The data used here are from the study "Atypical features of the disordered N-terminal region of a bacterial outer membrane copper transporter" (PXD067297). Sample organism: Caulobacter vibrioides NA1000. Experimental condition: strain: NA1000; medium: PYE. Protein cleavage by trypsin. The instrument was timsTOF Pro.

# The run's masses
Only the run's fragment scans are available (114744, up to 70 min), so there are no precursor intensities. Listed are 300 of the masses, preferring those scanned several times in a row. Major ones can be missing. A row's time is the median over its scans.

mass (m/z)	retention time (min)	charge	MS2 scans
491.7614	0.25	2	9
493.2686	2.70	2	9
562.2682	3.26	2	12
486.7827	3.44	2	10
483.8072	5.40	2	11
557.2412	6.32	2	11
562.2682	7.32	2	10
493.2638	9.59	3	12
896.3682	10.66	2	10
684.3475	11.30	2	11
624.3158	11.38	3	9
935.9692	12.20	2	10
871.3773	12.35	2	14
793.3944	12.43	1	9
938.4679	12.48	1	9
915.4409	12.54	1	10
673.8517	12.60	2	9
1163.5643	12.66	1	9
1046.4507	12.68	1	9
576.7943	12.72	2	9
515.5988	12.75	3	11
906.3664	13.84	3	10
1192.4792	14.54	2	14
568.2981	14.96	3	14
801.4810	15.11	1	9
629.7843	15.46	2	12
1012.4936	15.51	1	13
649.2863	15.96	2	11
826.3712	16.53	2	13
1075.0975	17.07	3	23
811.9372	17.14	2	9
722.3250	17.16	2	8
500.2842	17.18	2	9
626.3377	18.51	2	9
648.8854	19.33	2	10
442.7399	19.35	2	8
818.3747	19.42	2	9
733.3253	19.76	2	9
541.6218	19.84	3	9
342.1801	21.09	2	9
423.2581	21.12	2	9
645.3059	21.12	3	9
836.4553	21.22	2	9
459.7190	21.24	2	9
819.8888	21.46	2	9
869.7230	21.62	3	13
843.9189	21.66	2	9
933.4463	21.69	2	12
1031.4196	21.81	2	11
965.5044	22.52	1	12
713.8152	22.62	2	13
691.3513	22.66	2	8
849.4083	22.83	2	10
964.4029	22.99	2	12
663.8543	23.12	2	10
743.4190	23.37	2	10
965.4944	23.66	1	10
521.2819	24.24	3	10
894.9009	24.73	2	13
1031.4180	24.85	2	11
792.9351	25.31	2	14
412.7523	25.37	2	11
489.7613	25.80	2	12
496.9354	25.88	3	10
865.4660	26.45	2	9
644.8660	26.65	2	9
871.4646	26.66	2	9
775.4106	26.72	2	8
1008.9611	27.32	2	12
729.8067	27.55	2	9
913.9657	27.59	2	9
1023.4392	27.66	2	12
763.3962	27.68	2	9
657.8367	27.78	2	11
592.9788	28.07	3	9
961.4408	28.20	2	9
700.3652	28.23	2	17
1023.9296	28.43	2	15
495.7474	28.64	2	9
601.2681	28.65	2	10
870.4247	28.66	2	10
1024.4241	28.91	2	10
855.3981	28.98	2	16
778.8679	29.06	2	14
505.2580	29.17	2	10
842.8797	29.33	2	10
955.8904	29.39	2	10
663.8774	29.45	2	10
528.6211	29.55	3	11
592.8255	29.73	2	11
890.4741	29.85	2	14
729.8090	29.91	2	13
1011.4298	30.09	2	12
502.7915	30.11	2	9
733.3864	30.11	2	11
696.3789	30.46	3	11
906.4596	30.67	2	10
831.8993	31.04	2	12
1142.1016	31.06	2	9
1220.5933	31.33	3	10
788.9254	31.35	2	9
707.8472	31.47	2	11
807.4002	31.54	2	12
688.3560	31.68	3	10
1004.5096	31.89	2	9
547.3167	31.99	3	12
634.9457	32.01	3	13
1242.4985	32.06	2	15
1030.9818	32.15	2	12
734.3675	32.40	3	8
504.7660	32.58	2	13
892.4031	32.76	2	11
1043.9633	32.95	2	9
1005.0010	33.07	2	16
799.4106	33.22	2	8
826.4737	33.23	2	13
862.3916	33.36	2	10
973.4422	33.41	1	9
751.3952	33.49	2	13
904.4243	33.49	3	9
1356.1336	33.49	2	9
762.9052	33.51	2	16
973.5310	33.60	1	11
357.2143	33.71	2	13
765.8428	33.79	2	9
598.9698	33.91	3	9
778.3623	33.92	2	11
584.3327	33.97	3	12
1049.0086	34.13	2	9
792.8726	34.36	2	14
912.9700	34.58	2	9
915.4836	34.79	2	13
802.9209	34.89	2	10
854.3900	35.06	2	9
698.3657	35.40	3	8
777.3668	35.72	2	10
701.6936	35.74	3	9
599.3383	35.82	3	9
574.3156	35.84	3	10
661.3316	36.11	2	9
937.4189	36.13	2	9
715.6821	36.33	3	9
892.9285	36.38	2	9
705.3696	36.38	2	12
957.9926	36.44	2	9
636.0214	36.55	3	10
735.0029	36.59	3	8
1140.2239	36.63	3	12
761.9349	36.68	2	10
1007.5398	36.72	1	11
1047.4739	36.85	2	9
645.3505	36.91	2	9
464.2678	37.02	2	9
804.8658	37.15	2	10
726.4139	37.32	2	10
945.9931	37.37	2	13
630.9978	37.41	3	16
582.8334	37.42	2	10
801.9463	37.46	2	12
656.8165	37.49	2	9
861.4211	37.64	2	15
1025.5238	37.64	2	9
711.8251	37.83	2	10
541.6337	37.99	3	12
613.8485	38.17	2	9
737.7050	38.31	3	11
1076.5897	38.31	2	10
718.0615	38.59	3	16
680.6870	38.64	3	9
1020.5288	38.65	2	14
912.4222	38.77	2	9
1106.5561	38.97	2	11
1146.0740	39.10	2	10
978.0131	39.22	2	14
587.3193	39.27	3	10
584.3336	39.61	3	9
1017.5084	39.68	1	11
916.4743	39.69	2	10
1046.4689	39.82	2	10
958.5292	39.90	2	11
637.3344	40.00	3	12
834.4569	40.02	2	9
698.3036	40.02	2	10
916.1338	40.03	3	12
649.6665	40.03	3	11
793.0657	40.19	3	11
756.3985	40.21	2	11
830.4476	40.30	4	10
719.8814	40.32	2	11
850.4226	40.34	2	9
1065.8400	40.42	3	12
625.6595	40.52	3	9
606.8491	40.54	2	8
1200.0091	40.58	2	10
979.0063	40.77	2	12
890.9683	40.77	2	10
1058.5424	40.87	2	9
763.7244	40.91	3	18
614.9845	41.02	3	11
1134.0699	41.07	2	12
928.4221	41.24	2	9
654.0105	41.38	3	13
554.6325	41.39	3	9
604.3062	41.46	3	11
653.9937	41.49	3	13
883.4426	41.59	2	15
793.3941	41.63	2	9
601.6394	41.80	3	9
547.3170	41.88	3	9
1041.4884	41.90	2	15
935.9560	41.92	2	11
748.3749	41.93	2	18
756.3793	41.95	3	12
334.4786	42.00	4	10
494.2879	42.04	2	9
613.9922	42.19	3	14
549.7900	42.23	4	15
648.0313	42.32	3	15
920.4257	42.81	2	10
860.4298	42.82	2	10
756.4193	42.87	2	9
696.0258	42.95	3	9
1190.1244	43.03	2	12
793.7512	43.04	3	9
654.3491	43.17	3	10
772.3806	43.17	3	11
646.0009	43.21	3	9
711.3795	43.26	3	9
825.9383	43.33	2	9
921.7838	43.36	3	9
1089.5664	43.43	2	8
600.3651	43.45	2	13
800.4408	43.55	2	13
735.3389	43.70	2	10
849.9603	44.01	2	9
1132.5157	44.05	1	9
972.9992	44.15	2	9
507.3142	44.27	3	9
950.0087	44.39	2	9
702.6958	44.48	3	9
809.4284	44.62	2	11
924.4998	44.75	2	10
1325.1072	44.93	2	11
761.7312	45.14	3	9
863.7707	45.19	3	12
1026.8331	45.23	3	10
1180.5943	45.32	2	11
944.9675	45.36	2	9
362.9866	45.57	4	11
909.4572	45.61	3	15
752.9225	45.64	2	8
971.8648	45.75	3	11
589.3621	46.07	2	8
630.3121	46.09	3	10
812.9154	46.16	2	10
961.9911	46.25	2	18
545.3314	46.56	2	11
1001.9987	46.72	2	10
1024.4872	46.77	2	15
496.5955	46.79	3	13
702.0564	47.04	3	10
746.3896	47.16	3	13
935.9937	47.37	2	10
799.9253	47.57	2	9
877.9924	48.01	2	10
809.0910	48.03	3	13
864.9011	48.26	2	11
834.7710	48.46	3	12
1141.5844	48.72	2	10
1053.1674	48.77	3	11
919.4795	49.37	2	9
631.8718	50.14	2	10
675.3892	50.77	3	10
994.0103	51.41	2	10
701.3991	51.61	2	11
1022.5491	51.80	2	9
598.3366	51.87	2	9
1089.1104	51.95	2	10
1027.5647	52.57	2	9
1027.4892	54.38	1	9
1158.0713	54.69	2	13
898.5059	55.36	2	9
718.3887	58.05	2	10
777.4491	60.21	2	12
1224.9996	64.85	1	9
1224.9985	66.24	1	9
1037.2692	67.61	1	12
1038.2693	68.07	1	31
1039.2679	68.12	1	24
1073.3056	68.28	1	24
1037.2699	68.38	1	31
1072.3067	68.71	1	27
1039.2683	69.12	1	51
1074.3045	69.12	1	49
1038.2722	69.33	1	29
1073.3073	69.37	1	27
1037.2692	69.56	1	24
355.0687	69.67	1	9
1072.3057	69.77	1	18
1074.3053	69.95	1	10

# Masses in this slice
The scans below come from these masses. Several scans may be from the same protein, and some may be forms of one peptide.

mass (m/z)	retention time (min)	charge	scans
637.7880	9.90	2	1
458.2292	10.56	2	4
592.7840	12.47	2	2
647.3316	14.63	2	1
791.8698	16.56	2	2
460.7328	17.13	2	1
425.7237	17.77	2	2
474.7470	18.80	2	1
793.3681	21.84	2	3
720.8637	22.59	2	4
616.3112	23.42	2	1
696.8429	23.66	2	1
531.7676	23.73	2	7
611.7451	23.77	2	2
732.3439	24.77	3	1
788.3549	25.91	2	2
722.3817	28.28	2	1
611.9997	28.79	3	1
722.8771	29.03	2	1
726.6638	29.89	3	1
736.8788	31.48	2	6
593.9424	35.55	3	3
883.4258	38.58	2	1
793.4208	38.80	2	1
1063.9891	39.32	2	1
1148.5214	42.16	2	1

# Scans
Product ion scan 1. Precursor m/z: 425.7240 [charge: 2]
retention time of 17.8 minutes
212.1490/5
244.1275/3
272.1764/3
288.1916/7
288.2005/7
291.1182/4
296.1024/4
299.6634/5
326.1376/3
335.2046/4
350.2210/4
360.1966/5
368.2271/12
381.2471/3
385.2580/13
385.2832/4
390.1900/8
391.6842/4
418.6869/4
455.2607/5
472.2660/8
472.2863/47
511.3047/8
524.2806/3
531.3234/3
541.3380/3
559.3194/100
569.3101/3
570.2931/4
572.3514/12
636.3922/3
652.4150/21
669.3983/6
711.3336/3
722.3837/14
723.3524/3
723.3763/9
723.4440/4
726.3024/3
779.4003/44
Candidate peptides:
#1 AGYSSPIR: 99%
Marked peaks:
y2 288.20
y3 385.26
y4 472.29
y5 559.32
y6 722.38
y7 779.40
y3-NH3 368.23
y4-NH3 455.26

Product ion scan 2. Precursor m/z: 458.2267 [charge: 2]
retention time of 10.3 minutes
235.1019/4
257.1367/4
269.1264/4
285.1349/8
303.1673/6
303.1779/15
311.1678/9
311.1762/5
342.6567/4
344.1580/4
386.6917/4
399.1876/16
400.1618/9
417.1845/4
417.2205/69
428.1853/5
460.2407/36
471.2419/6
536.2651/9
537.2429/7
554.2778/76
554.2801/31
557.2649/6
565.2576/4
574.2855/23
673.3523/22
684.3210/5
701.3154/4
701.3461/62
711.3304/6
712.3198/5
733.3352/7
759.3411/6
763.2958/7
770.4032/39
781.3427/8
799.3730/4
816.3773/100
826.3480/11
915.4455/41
Candidate peptides:
#1 VDFHNQR: 99%
Marked peaks:
y2 303.18
y3 417.22
y4 554.28
y5 701.35
y6 816.38
y5-NH3 684.32
b3-H2O 344.16
parent 915.45
internal FH 285.13
internal DFH 400.16
Probably co-isolated: SGPVNPESK (2+), giving y4 460.24, y5 574.29, y6 673.35, y7 770.40

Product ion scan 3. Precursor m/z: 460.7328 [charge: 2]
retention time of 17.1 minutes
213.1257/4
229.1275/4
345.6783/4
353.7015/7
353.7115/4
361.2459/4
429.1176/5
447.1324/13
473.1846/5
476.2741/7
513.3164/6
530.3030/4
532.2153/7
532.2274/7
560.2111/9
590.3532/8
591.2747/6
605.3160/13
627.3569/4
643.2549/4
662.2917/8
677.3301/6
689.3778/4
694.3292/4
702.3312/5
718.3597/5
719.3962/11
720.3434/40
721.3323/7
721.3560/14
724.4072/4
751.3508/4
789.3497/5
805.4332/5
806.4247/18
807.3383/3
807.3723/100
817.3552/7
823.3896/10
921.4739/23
Candidate peptides:
#1 LSDEDLTK: 99%
Marked peaks:
y3 361.25
y4 476.27
y5 605.32
y6 720.34
y7 807.37
y6-H2O 702.33

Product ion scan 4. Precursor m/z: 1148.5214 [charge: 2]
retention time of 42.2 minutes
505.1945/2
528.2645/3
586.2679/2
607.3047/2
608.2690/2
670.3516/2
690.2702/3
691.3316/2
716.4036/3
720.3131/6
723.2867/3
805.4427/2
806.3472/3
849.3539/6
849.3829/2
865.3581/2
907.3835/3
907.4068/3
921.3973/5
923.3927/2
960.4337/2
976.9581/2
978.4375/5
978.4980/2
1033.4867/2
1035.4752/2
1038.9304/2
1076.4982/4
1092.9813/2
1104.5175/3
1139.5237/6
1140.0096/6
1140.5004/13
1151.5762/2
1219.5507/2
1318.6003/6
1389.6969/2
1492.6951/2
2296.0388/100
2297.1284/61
Candidate peptides:
#1 IADLDYDTAVDALAENGDDTAK: 90%
Marked peaks:
y7 720.31
y8 849.35
y10 1033.49
y11 1104.52
y12 1219.55
y13 1318.60
b5 528.26
b6 691.33
b7 806.35
b8 907.41
b9 978.44
b9-H2O 960.43
parent-H2O^2 1139.52
parent-NH3^2 1140.01
parent 2296.04

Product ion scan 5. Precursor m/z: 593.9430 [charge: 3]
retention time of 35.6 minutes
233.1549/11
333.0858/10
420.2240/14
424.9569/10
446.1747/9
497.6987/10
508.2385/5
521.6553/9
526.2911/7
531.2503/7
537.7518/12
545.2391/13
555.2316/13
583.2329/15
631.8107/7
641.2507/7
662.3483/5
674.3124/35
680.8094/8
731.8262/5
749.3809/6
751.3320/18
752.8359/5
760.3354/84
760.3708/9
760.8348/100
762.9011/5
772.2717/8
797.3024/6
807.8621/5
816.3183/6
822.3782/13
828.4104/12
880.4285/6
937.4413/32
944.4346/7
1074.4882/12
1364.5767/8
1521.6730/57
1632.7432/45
Candidate peptides:
#1 FIGDC[Carbamidomethyl]LHGMSLEGTSR: 99%
Marked peaks:
y4 420.22
y6 662.35
y7 749.38
y8 880.43
y9 937.44
y10 1074.49
y10^2 537.75
y12^2 674.31
y13^2 731.83
y14^2 760.34
y15 1632.74
b12^2 680.81
y5-H2O 531.25
y14-H2O^2 751.33
y15-H2O^2 807.86
internal GDC[Carbamidomethyl] 333.09
internal IGDC[Carbamidomethyl] 446.17
y14^2 iso1 760.83

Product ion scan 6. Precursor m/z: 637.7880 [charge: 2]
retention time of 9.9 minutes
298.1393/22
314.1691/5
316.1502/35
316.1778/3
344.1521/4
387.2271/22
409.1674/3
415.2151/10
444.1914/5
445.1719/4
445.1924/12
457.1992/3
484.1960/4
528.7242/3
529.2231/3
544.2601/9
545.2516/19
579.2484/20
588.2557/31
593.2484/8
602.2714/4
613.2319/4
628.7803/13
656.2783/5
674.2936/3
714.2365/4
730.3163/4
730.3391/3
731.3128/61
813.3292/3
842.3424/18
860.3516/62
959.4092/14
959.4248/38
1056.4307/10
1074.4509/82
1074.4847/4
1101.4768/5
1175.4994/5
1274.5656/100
Candidate peptides:
#1 VTDVEGETC[Carbamidomethyl]HK: 99%
Marked peaks:
y4 545.25
y5 674.29
y6 731.31
y7 860.35
y8 959.42
y9 1074.45
y10 1175.50
y10^2 588.26
b3 316.15
b4 415.22
b5 544.26
b7 730.32
y5-H2O 656.28
y7-H2O 842.34
y9-H2O 1056.43
y9-H2O^2 528.72
y9-NH3^2 529.22
y10-H2O^2 579.25
b3-H2O 298.14
parent-H2O^2 628.78
parent 1274.57
internal TDVE 445.19

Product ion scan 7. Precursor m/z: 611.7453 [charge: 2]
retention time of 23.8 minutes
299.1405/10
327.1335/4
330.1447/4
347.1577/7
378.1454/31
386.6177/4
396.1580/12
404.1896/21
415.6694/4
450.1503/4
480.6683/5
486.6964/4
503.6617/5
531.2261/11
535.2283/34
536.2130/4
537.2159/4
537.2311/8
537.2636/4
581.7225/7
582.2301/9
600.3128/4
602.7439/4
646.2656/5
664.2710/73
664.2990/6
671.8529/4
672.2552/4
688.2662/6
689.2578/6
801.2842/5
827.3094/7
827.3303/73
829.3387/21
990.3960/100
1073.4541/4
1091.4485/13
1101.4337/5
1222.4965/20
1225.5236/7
Candidate peptides:
#1 MTYYEMGGDR: 99%
Marked peaks:
y4 404.19
y5 535.23
y6 664.27
y7 827.33
y8 990.40
y9 1091.45
b3 396.16
b5 688.27
y3-NH3 330.14
y6-H2O 646.27
y8-H2O^2 486.70
y9-H2O^2 537.22
b3-H2O 378.15
b6-H2O 801.28
parent-H2O^2 602.74
internal YY-CO 299.14
internal YY 327.13

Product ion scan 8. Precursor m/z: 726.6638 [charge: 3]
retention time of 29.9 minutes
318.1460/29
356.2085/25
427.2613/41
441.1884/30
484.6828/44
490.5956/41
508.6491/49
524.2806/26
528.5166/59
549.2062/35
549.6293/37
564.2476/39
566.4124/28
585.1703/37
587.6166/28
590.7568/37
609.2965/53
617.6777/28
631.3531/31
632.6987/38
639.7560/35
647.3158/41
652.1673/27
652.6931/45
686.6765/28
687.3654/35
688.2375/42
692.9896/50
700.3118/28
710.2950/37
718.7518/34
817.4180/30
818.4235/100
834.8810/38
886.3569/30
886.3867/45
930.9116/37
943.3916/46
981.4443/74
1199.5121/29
Candidate peptides:
#1 C[Pyro-carbamidomethyl]GDRETAIGPSAYDAGTQAVR: 35%
Marked peaks:
y6 631.35
y8 817.42
b8 886.39
b9 943.39
b11^2 564.25
y12-H2O^2 609.30
b12-H2O^2 590.76

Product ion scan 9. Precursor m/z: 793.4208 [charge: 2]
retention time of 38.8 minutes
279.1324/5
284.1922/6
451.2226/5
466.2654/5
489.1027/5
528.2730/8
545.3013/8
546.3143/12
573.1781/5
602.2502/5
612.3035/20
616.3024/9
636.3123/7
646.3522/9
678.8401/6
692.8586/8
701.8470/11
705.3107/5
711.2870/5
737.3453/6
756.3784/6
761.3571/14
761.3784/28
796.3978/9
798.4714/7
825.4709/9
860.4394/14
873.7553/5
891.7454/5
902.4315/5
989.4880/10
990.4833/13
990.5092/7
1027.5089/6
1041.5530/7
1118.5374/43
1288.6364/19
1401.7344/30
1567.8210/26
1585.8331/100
Candidate peptides:
#1 LAIGLEEVDTPATTR: 99%
Marked peaks:
y5 545.30
y6 646.35
y7 761.38
y8 860.44
y9 989.49
y10 1118.54
y11^2 616.30
y12 1288.64
y13 1401.73
b8 825.47
b10 1041.55
y5-NH3 528.27
y12-NH3^2 636.31
y13-NH3^2 692.86
parent 1585.83

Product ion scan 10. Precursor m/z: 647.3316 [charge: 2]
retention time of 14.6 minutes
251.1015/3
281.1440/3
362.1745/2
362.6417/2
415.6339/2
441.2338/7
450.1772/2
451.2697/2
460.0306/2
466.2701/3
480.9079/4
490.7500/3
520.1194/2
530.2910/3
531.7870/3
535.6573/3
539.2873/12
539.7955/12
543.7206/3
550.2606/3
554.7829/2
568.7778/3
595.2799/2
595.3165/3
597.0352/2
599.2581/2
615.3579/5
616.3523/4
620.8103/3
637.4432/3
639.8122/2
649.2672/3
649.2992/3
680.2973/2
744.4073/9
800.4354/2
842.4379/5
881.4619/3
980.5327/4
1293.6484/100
Candidate peptides:
#1 SEPVHEIAAQGR: 85%
Marked peaks:
y6 615.36
y7 744.41
y8 881.46
y8^2 441.23
y9 980.53
y10^2 539.29
b5 550.26
y10-H2O^2 530.29
parent 1293.65

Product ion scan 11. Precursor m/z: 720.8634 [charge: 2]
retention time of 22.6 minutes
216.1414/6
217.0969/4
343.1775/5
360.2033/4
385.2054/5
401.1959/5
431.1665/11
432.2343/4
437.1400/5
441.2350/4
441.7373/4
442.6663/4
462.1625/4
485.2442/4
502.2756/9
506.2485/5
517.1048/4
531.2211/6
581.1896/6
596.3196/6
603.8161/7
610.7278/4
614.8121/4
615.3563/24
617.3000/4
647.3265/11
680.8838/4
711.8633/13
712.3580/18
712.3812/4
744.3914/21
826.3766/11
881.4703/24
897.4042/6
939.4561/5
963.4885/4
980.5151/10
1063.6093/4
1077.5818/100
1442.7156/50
Compared with scan 10, this peptide measures about 147.06 Da heavier. Recurring here: that scan's y6, y7, y8, y8^2 and y9.
Candidate peptides:
#1 FSEPVHEIAAQGR: 99%
Marked peaks:
y3 360.20
y5 502.28
y6 615.36
y7 744.39
y8 881.47
y8^2 441.24
y9 980.52
y10 1077.58
y11^2 603.82
y12^2 647.33
b7 826.38
b8 939.46
y3-NH3 343.18
y5-NH3 485.24
y8-H2O^2 432.23
y9-NH3 963.49
b2-H2O 217.10
parent-H2O^2 711.86
parent-NH3^2 712.36

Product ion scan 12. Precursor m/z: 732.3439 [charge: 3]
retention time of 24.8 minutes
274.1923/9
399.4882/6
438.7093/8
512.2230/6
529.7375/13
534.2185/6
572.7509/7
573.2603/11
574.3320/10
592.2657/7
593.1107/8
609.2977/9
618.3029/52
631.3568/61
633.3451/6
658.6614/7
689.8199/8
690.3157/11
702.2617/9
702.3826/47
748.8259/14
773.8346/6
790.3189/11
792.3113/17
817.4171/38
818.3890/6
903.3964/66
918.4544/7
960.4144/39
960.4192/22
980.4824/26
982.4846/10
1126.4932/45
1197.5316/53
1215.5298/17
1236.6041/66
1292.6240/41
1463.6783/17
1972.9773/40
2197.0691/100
Candidate peptides:
#1 C[Carbamidomethyl]GDRETAIGPSAYDAGTQAVR: 99%
Marked peaks:
y2 274.19
y5 574.33
y6 631.36
y7 702.38
y8 817.42
y9 980.48
y12^2 618.30
y13 1292.62
b7 790.32
b8 903.40
b9 960.42
b11^2 572.75
b12 1215.53
b13^2 689.82
y12-H2O^2 609.30
b6-NH3 702.26
b11-H2O 1126.49
b12-H2O 1197.53
b15-H2O^2 773.83
internal PSAYD 534.22
b13^2 iso1 690.32

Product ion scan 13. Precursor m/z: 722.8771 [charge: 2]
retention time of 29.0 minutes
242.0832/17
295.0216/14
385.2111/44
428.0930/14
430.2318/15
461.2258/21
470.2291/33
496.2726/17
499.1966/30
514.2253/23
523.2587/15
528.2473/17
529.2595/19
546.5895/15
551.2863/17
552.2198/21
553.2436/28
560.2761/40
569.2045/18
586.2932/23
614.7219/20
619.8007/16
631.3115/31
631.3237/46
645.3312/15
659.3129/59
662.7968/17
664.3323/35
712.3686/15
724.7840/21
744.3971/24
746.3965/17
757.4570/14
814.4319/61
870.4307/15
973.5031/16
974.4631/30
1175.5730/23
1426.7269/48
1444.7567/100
Candidate peptides:
#1 VGIDSGTALAVNN[Deamidated]GR: 80%
#2 VGIDSGTALAVN[Deamidated]NGR: 15%
The fragments leave the site open.
Marked peaks (first sequence):
y5 560.28
y6 631.31
y7 744.40
y10 973.50
y12 1175.57
b4 385.21
b6 529.26
b9 814.43
y14-H2O^2 664.33

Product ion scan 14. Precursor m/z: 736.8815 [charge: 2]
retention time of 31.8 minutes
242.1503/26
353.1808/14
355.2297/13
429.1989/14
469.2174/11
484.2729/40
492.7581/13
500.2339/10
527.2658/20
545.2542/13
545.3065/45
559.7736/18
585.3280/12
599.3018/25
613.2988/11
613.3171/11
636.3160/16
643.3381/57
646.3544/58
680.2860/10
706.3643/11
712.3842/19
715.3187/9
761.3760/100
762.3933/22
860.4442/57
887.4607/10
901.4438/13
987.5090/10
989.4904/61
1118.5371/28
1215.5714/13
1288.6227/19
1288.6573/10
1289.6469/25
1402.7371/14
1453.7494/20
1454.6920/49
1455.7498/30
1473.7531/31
Against scan 9, the neutral mass is about 113.08 Da lighter. Recurring here: scan 9's y5, y6, y7, y8, y9, y10 and y12. Moved by the same mass, divided by the ion's charge: scan 9's b8 to 712.38 (b7 here), y11^2 to 559.77 (y10^2 here).
Candidate peptides:
#1 AIGLEEVDTPATTR: 99%
Marked peaks:
y5 545.31
y6 646.35
y7 761.38
y8 860.44
y9 989.49
y10 1118.54
y10^2 559.77
y12 1288.62
b3 242.15
b4 355.23
b5 484.27
b6 613.32
b7 712.38
y12-NH3^2 636.32
internal GLEE 429.20

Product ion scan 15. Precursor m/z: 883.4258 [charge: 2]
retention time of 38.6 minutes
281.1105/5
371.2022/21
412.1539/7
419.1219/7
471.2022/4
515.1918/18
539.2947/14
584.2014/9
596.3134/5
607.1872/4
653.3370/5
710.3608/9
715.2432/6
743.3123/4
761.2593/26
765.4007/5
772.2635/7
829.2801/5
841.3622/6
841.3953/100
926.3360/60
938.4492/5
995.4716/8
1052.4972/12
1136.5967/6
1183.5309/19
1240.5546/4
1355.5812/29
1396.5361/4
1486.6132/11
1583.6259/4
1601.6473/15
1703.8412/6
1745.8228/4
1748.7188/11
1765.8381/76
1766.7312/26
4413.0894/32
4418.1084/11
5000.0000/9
Candidate peptides: no reliable match
Some peaks fit a peptide that may have been co-isolated: KGGGAPAGGGMPGGMGDMDF (2+), giving b5 371.20, y3 412.15, b7 539.29, y5 584.20, b8 596.31, b9 653.34, b10 710.36, y6 715.24, y7 772.26, y8 829.28, b11 841.40, y9 926.34, b12 938.45, b13 995.47, b14 1052.50, b15 1183.53, b16 1240.55, b17 1355.58, y15 1396.54, b19 1601.65

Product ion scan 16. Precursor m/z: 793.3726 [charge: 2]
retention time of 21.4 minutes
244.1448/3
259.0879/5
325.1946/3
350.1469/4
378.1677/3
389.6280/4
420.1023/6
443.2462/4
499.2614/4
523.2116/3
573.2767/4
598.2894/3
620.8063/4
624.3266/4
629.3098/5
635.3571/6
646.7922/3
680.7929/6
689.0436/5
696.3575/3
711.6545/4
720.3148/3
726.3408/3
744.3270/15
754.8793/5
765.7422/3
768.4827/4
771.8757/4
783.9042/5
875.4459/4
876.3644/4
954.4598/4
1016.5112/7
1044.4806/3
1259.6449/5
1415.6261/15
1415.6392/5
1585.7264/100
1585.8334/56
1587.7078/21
Candidate peptides: unassigned

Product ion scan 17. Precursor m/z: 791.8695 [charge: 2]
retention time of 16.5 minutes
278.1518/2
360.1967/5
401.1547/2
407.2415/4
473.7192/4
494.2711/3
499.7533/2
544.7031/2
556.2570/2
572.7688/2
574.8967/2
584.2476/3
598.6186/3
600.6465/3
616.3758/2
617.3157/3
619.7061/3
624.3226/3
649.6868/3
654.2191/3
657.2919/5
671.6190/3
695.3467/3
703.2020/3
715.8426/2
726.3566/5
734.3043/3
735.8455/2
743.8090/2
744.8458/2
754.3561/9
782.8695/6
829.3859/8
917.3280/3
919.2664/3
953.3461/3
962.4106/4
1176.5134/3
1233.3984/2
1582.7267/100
Candidate peptides:
#1 GIVHSEMPEQDQGR: 90%
Marked peaks:
y3 360.20
y7 829.39
y10 1176.51
y11^2 657.29
b4 407.24
b5 494.27
b7 754.36
parent-H2O^2 782.87
parent 1582.73

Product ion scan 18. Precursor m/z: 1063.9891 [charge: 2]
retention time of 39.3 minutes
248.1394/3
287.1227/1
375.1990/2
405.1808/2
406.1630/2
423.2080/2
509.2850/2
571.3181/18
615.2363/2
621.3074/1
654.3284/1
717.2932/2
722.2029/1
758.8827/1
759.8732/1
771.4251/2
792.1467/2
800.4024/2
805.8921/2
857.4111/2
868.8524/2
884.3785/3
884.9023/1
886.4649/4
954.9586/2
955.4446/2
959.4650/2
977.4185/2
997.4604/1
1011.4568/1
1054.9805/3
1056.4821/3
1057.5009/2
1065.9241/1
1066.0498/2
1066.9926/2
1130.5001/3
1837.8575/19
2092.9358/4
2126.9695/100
Candidate peptides:
#1 MSAPGYQEFETDSIPVEAR: 90%
Marked peaks:
y3 375.20
y5 571.32
y7 771.43
y8 886.46
y16 1837.86
y17^2 954.96
b7-H2O 717.29
parent-H2O^2 1054.98
parent 2126.97
internal EFE 406.16

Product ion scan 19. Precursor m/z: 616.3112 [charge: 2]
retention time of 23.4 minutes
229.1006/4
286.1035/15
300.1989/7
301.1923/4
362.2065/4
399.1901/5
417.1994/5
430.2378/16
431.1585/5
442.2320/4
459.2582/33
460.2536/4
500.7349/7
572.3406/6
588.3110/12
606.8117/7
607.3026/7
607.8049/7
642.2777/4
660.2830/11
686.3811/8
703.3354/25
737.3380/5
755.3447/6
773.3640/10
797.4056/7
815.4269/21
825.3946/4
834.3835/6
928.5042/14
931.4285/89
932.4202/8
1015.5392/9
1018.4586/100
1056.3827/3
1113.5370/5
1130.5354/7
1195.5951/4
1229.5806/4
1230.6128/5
Candidate peptides:
#1 DTSLENIPTNK: 99%
Marked peaks:
y3 362.21
y4 459.26
y5 572.34
y6 686.38
y7 815.43
y8 928.50
y9 1015.54
b4 417.20
b6 660.28
b7 773.36
y4-NH3 442.23
y7-H2O 797.41
b3-H2O 286.10
b4-H2O 399.19
b6-H2O 642.28
b7-H2O 755.34
parent-H2O^2 607.30
parent-NH3^2 607.80
Probably co-isolated: VISPMDGTPASR (2+), giving y4 430.24, y6 588.31, y7 703.34, y9 931.43, y10 1018.46

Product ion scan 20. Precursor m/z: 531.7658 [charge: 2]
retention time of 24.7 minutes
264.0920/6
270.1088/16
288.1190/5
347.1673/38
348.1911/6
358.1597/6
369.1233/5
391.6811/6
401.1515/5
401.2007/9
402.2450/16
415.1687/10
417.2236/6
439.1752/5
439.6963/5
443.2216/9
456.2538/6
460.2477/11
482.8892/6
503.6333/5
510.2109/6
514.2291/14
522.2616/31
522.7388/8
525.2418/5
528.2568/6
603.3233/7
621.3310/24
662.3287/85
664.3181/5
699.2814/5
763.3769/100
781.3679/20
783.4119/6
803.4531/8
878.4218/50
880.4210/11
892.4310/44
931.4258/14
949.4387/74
Candidate peptides:
#1 IGETMALGDR: 99%
Marked peaks:
y3 347.17
y4 460.25
y6 662.33
y7 763.38
y9 949.44
b4 401.20
y4-NH3 443.22
y9-H2O 931.43
b5-H2O 514.23
internal GET-H2O 270.11
internal GET 288.12

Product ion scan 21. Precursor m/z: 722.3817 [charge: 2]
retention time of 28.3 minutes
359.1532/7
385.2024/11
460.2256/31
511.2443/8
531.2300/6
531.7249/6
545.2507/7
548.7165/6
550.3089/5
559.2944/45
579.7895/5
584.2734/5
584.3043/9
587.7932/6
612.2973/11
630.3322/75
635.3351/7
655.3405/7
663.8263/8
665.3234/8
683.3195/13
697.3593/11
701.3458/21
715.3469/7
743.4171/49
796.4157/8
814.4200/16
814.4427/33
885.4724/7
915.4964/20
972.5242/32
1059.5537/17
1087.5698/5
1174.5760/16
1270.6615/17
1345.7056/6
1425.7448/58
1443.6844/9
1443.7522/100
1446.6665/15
Candidate peptides:
#1 VGIDSGTALAVNNGR: 99%
Marked peaks:
y4 460.23
y5 559.29
y6 630.33
y7 743.42
y8 814.44
y9 915.50
y10 972.52
y11 1059.55
y12 1174.58
y12^2 587.79
b4 385.20
b8 701.35
b9 814.42
b10 885.47
y13-H2O^2 635.34
b6-H2O 511.24
b7-H2O 612.30
b9-H2O 796.42
parent 1443.75

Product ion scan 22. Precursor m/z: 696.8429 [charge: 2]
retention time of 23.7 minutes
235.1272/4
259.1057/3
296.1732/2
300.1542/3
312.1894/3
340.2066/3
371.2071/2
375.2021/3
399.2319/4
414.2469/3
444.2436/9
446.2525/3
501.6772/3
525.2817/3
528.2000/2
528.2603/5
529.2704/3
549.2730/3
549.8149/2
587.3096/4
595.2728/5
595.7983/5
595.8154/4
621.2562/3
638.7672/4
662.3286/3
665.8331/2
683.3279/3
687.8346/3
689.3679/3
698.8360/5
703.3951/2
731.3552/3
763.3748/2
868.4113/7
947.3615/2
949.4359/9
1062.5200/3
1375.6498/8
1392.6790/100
Relative to scan 20, the neutral mass is about 330.15 Da heavier. The peaks in common include scan 20's y6, y7 and y9. Moved by the same mass: that scan's b4 to 731.36 (b7 here).
Candidate peptides:
#1 SDKIGETMALGDR: 90%
Marked peaks:
y6 662.33
y7 763.37
y9 949.44
y10 1062.52
y11^2 595.82
b4 444.24
b7 731.36
parent-H2O^2 687.83
parent 1392.68

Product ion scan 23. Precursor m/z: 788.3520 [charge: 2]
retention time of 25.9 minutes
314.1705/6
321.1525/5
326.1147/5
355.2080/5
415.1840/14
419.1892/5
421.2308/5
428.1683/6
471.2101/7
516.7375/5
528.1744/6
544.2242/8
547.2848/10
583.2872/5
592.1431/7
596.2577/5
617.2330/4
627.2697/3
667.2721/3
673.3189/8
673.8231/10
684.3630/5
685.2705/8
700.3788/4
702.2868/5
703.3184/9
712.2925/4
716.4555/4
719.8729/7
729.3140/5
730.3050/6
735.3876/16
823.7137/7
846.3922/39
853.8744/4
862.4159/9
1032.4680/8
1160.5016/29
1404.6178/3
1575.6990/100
Candidate peptides:
#1 DDLAEWPSDKEDR: 99%
Marked peaks:
y3 419.19
y4 547.28
y7 846.39
y8 1032.47
y8^2 516.74
y11^2 673.32
b4 415.18
b5 544.22
b6 730.31
b6-H2O 712.29
parent 1575.70
internal LAE 314.17
y11^2 iso1 673.82

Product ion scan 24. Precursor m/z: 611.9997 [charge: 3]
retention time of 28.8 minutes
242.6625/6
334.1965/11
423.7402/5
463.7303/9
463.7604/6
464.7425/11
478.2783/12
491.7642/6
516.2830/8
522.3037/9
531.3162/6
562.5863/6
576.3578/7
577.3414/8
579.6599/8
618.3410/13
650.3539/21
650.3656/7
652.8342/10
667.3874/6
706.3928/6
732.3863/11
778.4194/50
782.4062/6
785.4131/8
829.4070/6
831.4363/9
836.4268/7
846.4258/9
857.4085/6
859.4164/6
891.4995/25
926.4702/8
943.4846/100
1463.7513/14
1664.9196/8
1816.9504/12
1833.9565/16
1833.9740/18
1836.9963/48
Candidate peptides:
#1 GTIHLQQLPNNSPSSLK: 99%
Marked peaks:
y5 531.32
y6 618.34
y7 732.39
y8 846.43
y9 943.48
b5 522.30
b6 650.37
b7 778.42
b8 891.50
y8-NH3 829.41
y9-NH3 926.47
y9-NH3^2 463.73
parent 1833.97

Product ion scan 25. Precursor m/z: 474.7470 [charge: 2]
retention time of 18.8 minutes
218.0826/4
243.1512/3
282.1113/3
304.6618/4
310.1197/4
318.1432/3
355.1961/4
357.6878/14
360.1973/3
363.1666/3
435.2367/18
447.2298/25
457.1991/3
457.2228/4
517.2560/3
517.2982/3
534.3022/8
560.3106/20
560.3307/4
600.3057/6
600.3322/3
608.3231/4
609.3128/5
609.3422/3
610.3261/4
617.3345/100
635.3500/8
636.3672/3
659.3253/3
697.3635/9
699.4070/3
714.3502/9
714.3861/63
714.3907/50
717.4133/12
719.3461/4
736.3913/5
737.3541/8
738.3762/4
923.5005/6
Candidate peptides:
#1 AYPGLSNAR: 99%
Marked peaks:
y3 360.20
y4 447.23
y5 560.31
y6 617.33
y7 714.39
y6-NH3 600.31
y7-NH3 697.36
internal YPG 318.14
internal PGLS 355.20

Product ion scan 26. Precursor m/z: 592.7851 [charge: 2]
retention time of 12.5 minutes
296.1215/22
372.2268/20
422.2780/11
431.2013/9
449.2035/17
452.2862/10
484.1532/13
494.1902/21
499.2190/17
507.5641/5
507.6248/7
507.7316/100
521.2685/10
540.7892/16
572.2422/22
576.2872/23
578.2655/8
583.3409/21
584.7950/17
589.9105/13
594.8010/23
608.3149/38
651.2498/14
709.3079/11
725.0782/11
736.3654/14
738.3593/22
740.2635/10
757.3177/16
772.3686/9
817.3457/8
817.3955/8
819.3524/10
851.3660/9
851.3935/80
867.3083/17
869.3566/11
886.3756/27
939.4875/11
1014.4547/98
Candidate peptides:
#1 AVYDQSMDKK: 99%
Marked peaks:
y6 736.37
y7 851.39
y8 1014.45
y8^2 507.73
b4 449.20
y3-H2O 372.23
y8-NH3^2 499.22
internal YDQS 494.19

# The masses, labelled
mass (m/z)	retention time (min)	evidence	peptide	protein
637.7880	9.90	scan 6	VTDVEGETC[Carbamidomethyl]HK	Two-component response regulator (A0A0H3CD37)
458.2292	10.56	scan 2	VDFHNQR	Two-component response regulator (A0A0H3CD37)
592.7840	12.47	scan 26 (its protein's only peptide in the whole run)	AVYDQSMDKK	TonB-dependent receptor (A0A0H3C6D0) (rests on one peptide)
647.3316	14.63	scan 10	SEPVHEIAAQGR	TetR-family transcriptional regulator (A0A0H3C8Z6)
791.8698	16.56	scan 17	GIVHSEMPEQDQGR	CC_0481
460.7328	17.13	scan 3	LSDEDLTK	Uncharacterized protein (A0A0H3C8T9)
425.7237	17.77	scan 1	AGYSSPIR	rlmN
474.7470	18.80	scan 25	AYPGLSNAR	rlmN
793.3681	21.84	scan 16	unknown	-
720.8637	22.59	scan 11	FSEPVHEIAAQGR	TetR-family transcriptional regulator (A0A0H3C8Z6)
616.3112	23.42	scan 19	DTSLENIPTNK	Two-component response regulator (A0A0H3CD37)
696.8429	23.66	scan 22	SDKIGETMALGDR	TetR-family transcriptional regulator (A0A0H3C8Z6)
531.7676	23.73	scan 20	IGETMALGDR	TetR-family transcriptional regulator (A0A0H3C8Z6)
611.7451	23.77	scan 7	MTYYEMGGDR	CC_3663
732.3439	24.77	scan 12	C[Carbamidomethyl]GDRETAIGPSAYDAGTQAVR	Two-component response regulator (A0A0H3CD37)
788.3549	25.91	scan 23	DDLAEWPSDKEDR	rlmN
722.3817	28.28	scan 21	VGIDSGTALAVNNGR	Two-component response regulator (A0A0H3CD37)
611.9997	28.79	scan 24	GTIHLQQLPNNSPSSLK	Uncharacterized protein (A0A0H3C8T9)
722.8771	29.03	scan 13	VGIDSGTALAVNN[Deamidated]GR (site uncertain)	Two-component response regulator (A0A0H3CD37)
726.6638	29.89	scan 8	C[Pyro-carbamidomethyl]GDRETAIGPSAYDAGTQAVR (only a guess)	Two-component response regulator (A0A0H3CD37), if the peptide is right
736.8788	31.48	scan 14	AIGLEEVDTPATTR	Two-component response regulator (A0A0H3CD37)
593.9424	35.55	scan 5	FIGDC[Carbamidomethyl]LHGMSLEGTSR	Two-component response regulator (A0A0H3CD37)
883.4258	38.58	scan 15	unknown	-
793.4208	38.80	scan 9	LAIGLEEVDTPATTR	Two-component response regulator (A0A0H3CD37)
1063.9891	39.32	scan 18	MSAPGYQEFETDSIPVEAR	CC_0481
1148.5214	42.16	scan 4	IADLDYDTAVDALAENGDDTAK	Two-component response regulator (A0A0H3CD37)

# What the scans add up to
- Scans 1, 23 and 25: 3 peptides of Dual-specificity RNA methyltransferase RlmN (rlmN, B8GXM4). These scans cover residues 171-183, 278-286 and 350-357 of its 404 residues.
- Scans 2, 4, 5, 6, 9, 12, 13, 14, 19 and 21: 9 peptides of Two-component response regulator (CCNA_02783, A0A0H3CD37). These scans cover residues 32-42, 64-74, 99-105, 154-168, 204-218, 334-349, 429-449 and 458-479 of its 508 residues. Scan 8 may belong here too.
- Scans 3 and 24: 2 peptides of Uncharacterized protein (CCNA_01784, A0A0H3C8T9). These scans cover residues 55-71 and 73-80 of its 130 residues.
- Scans 10, 11, 20 and 22: 4 peptides of TetR-family transcriptional regulator (CCNA_01248, A0A0H3C8Z6). These scans cover residues 129-141 and 146-158 of its 211 residues.
- Scans 17 and 18: 2 peptides of Pirin-like protein CC_0481 (CC_0481, P58112). These scans cover residues 100-113 and 129-147 of its 276 residues.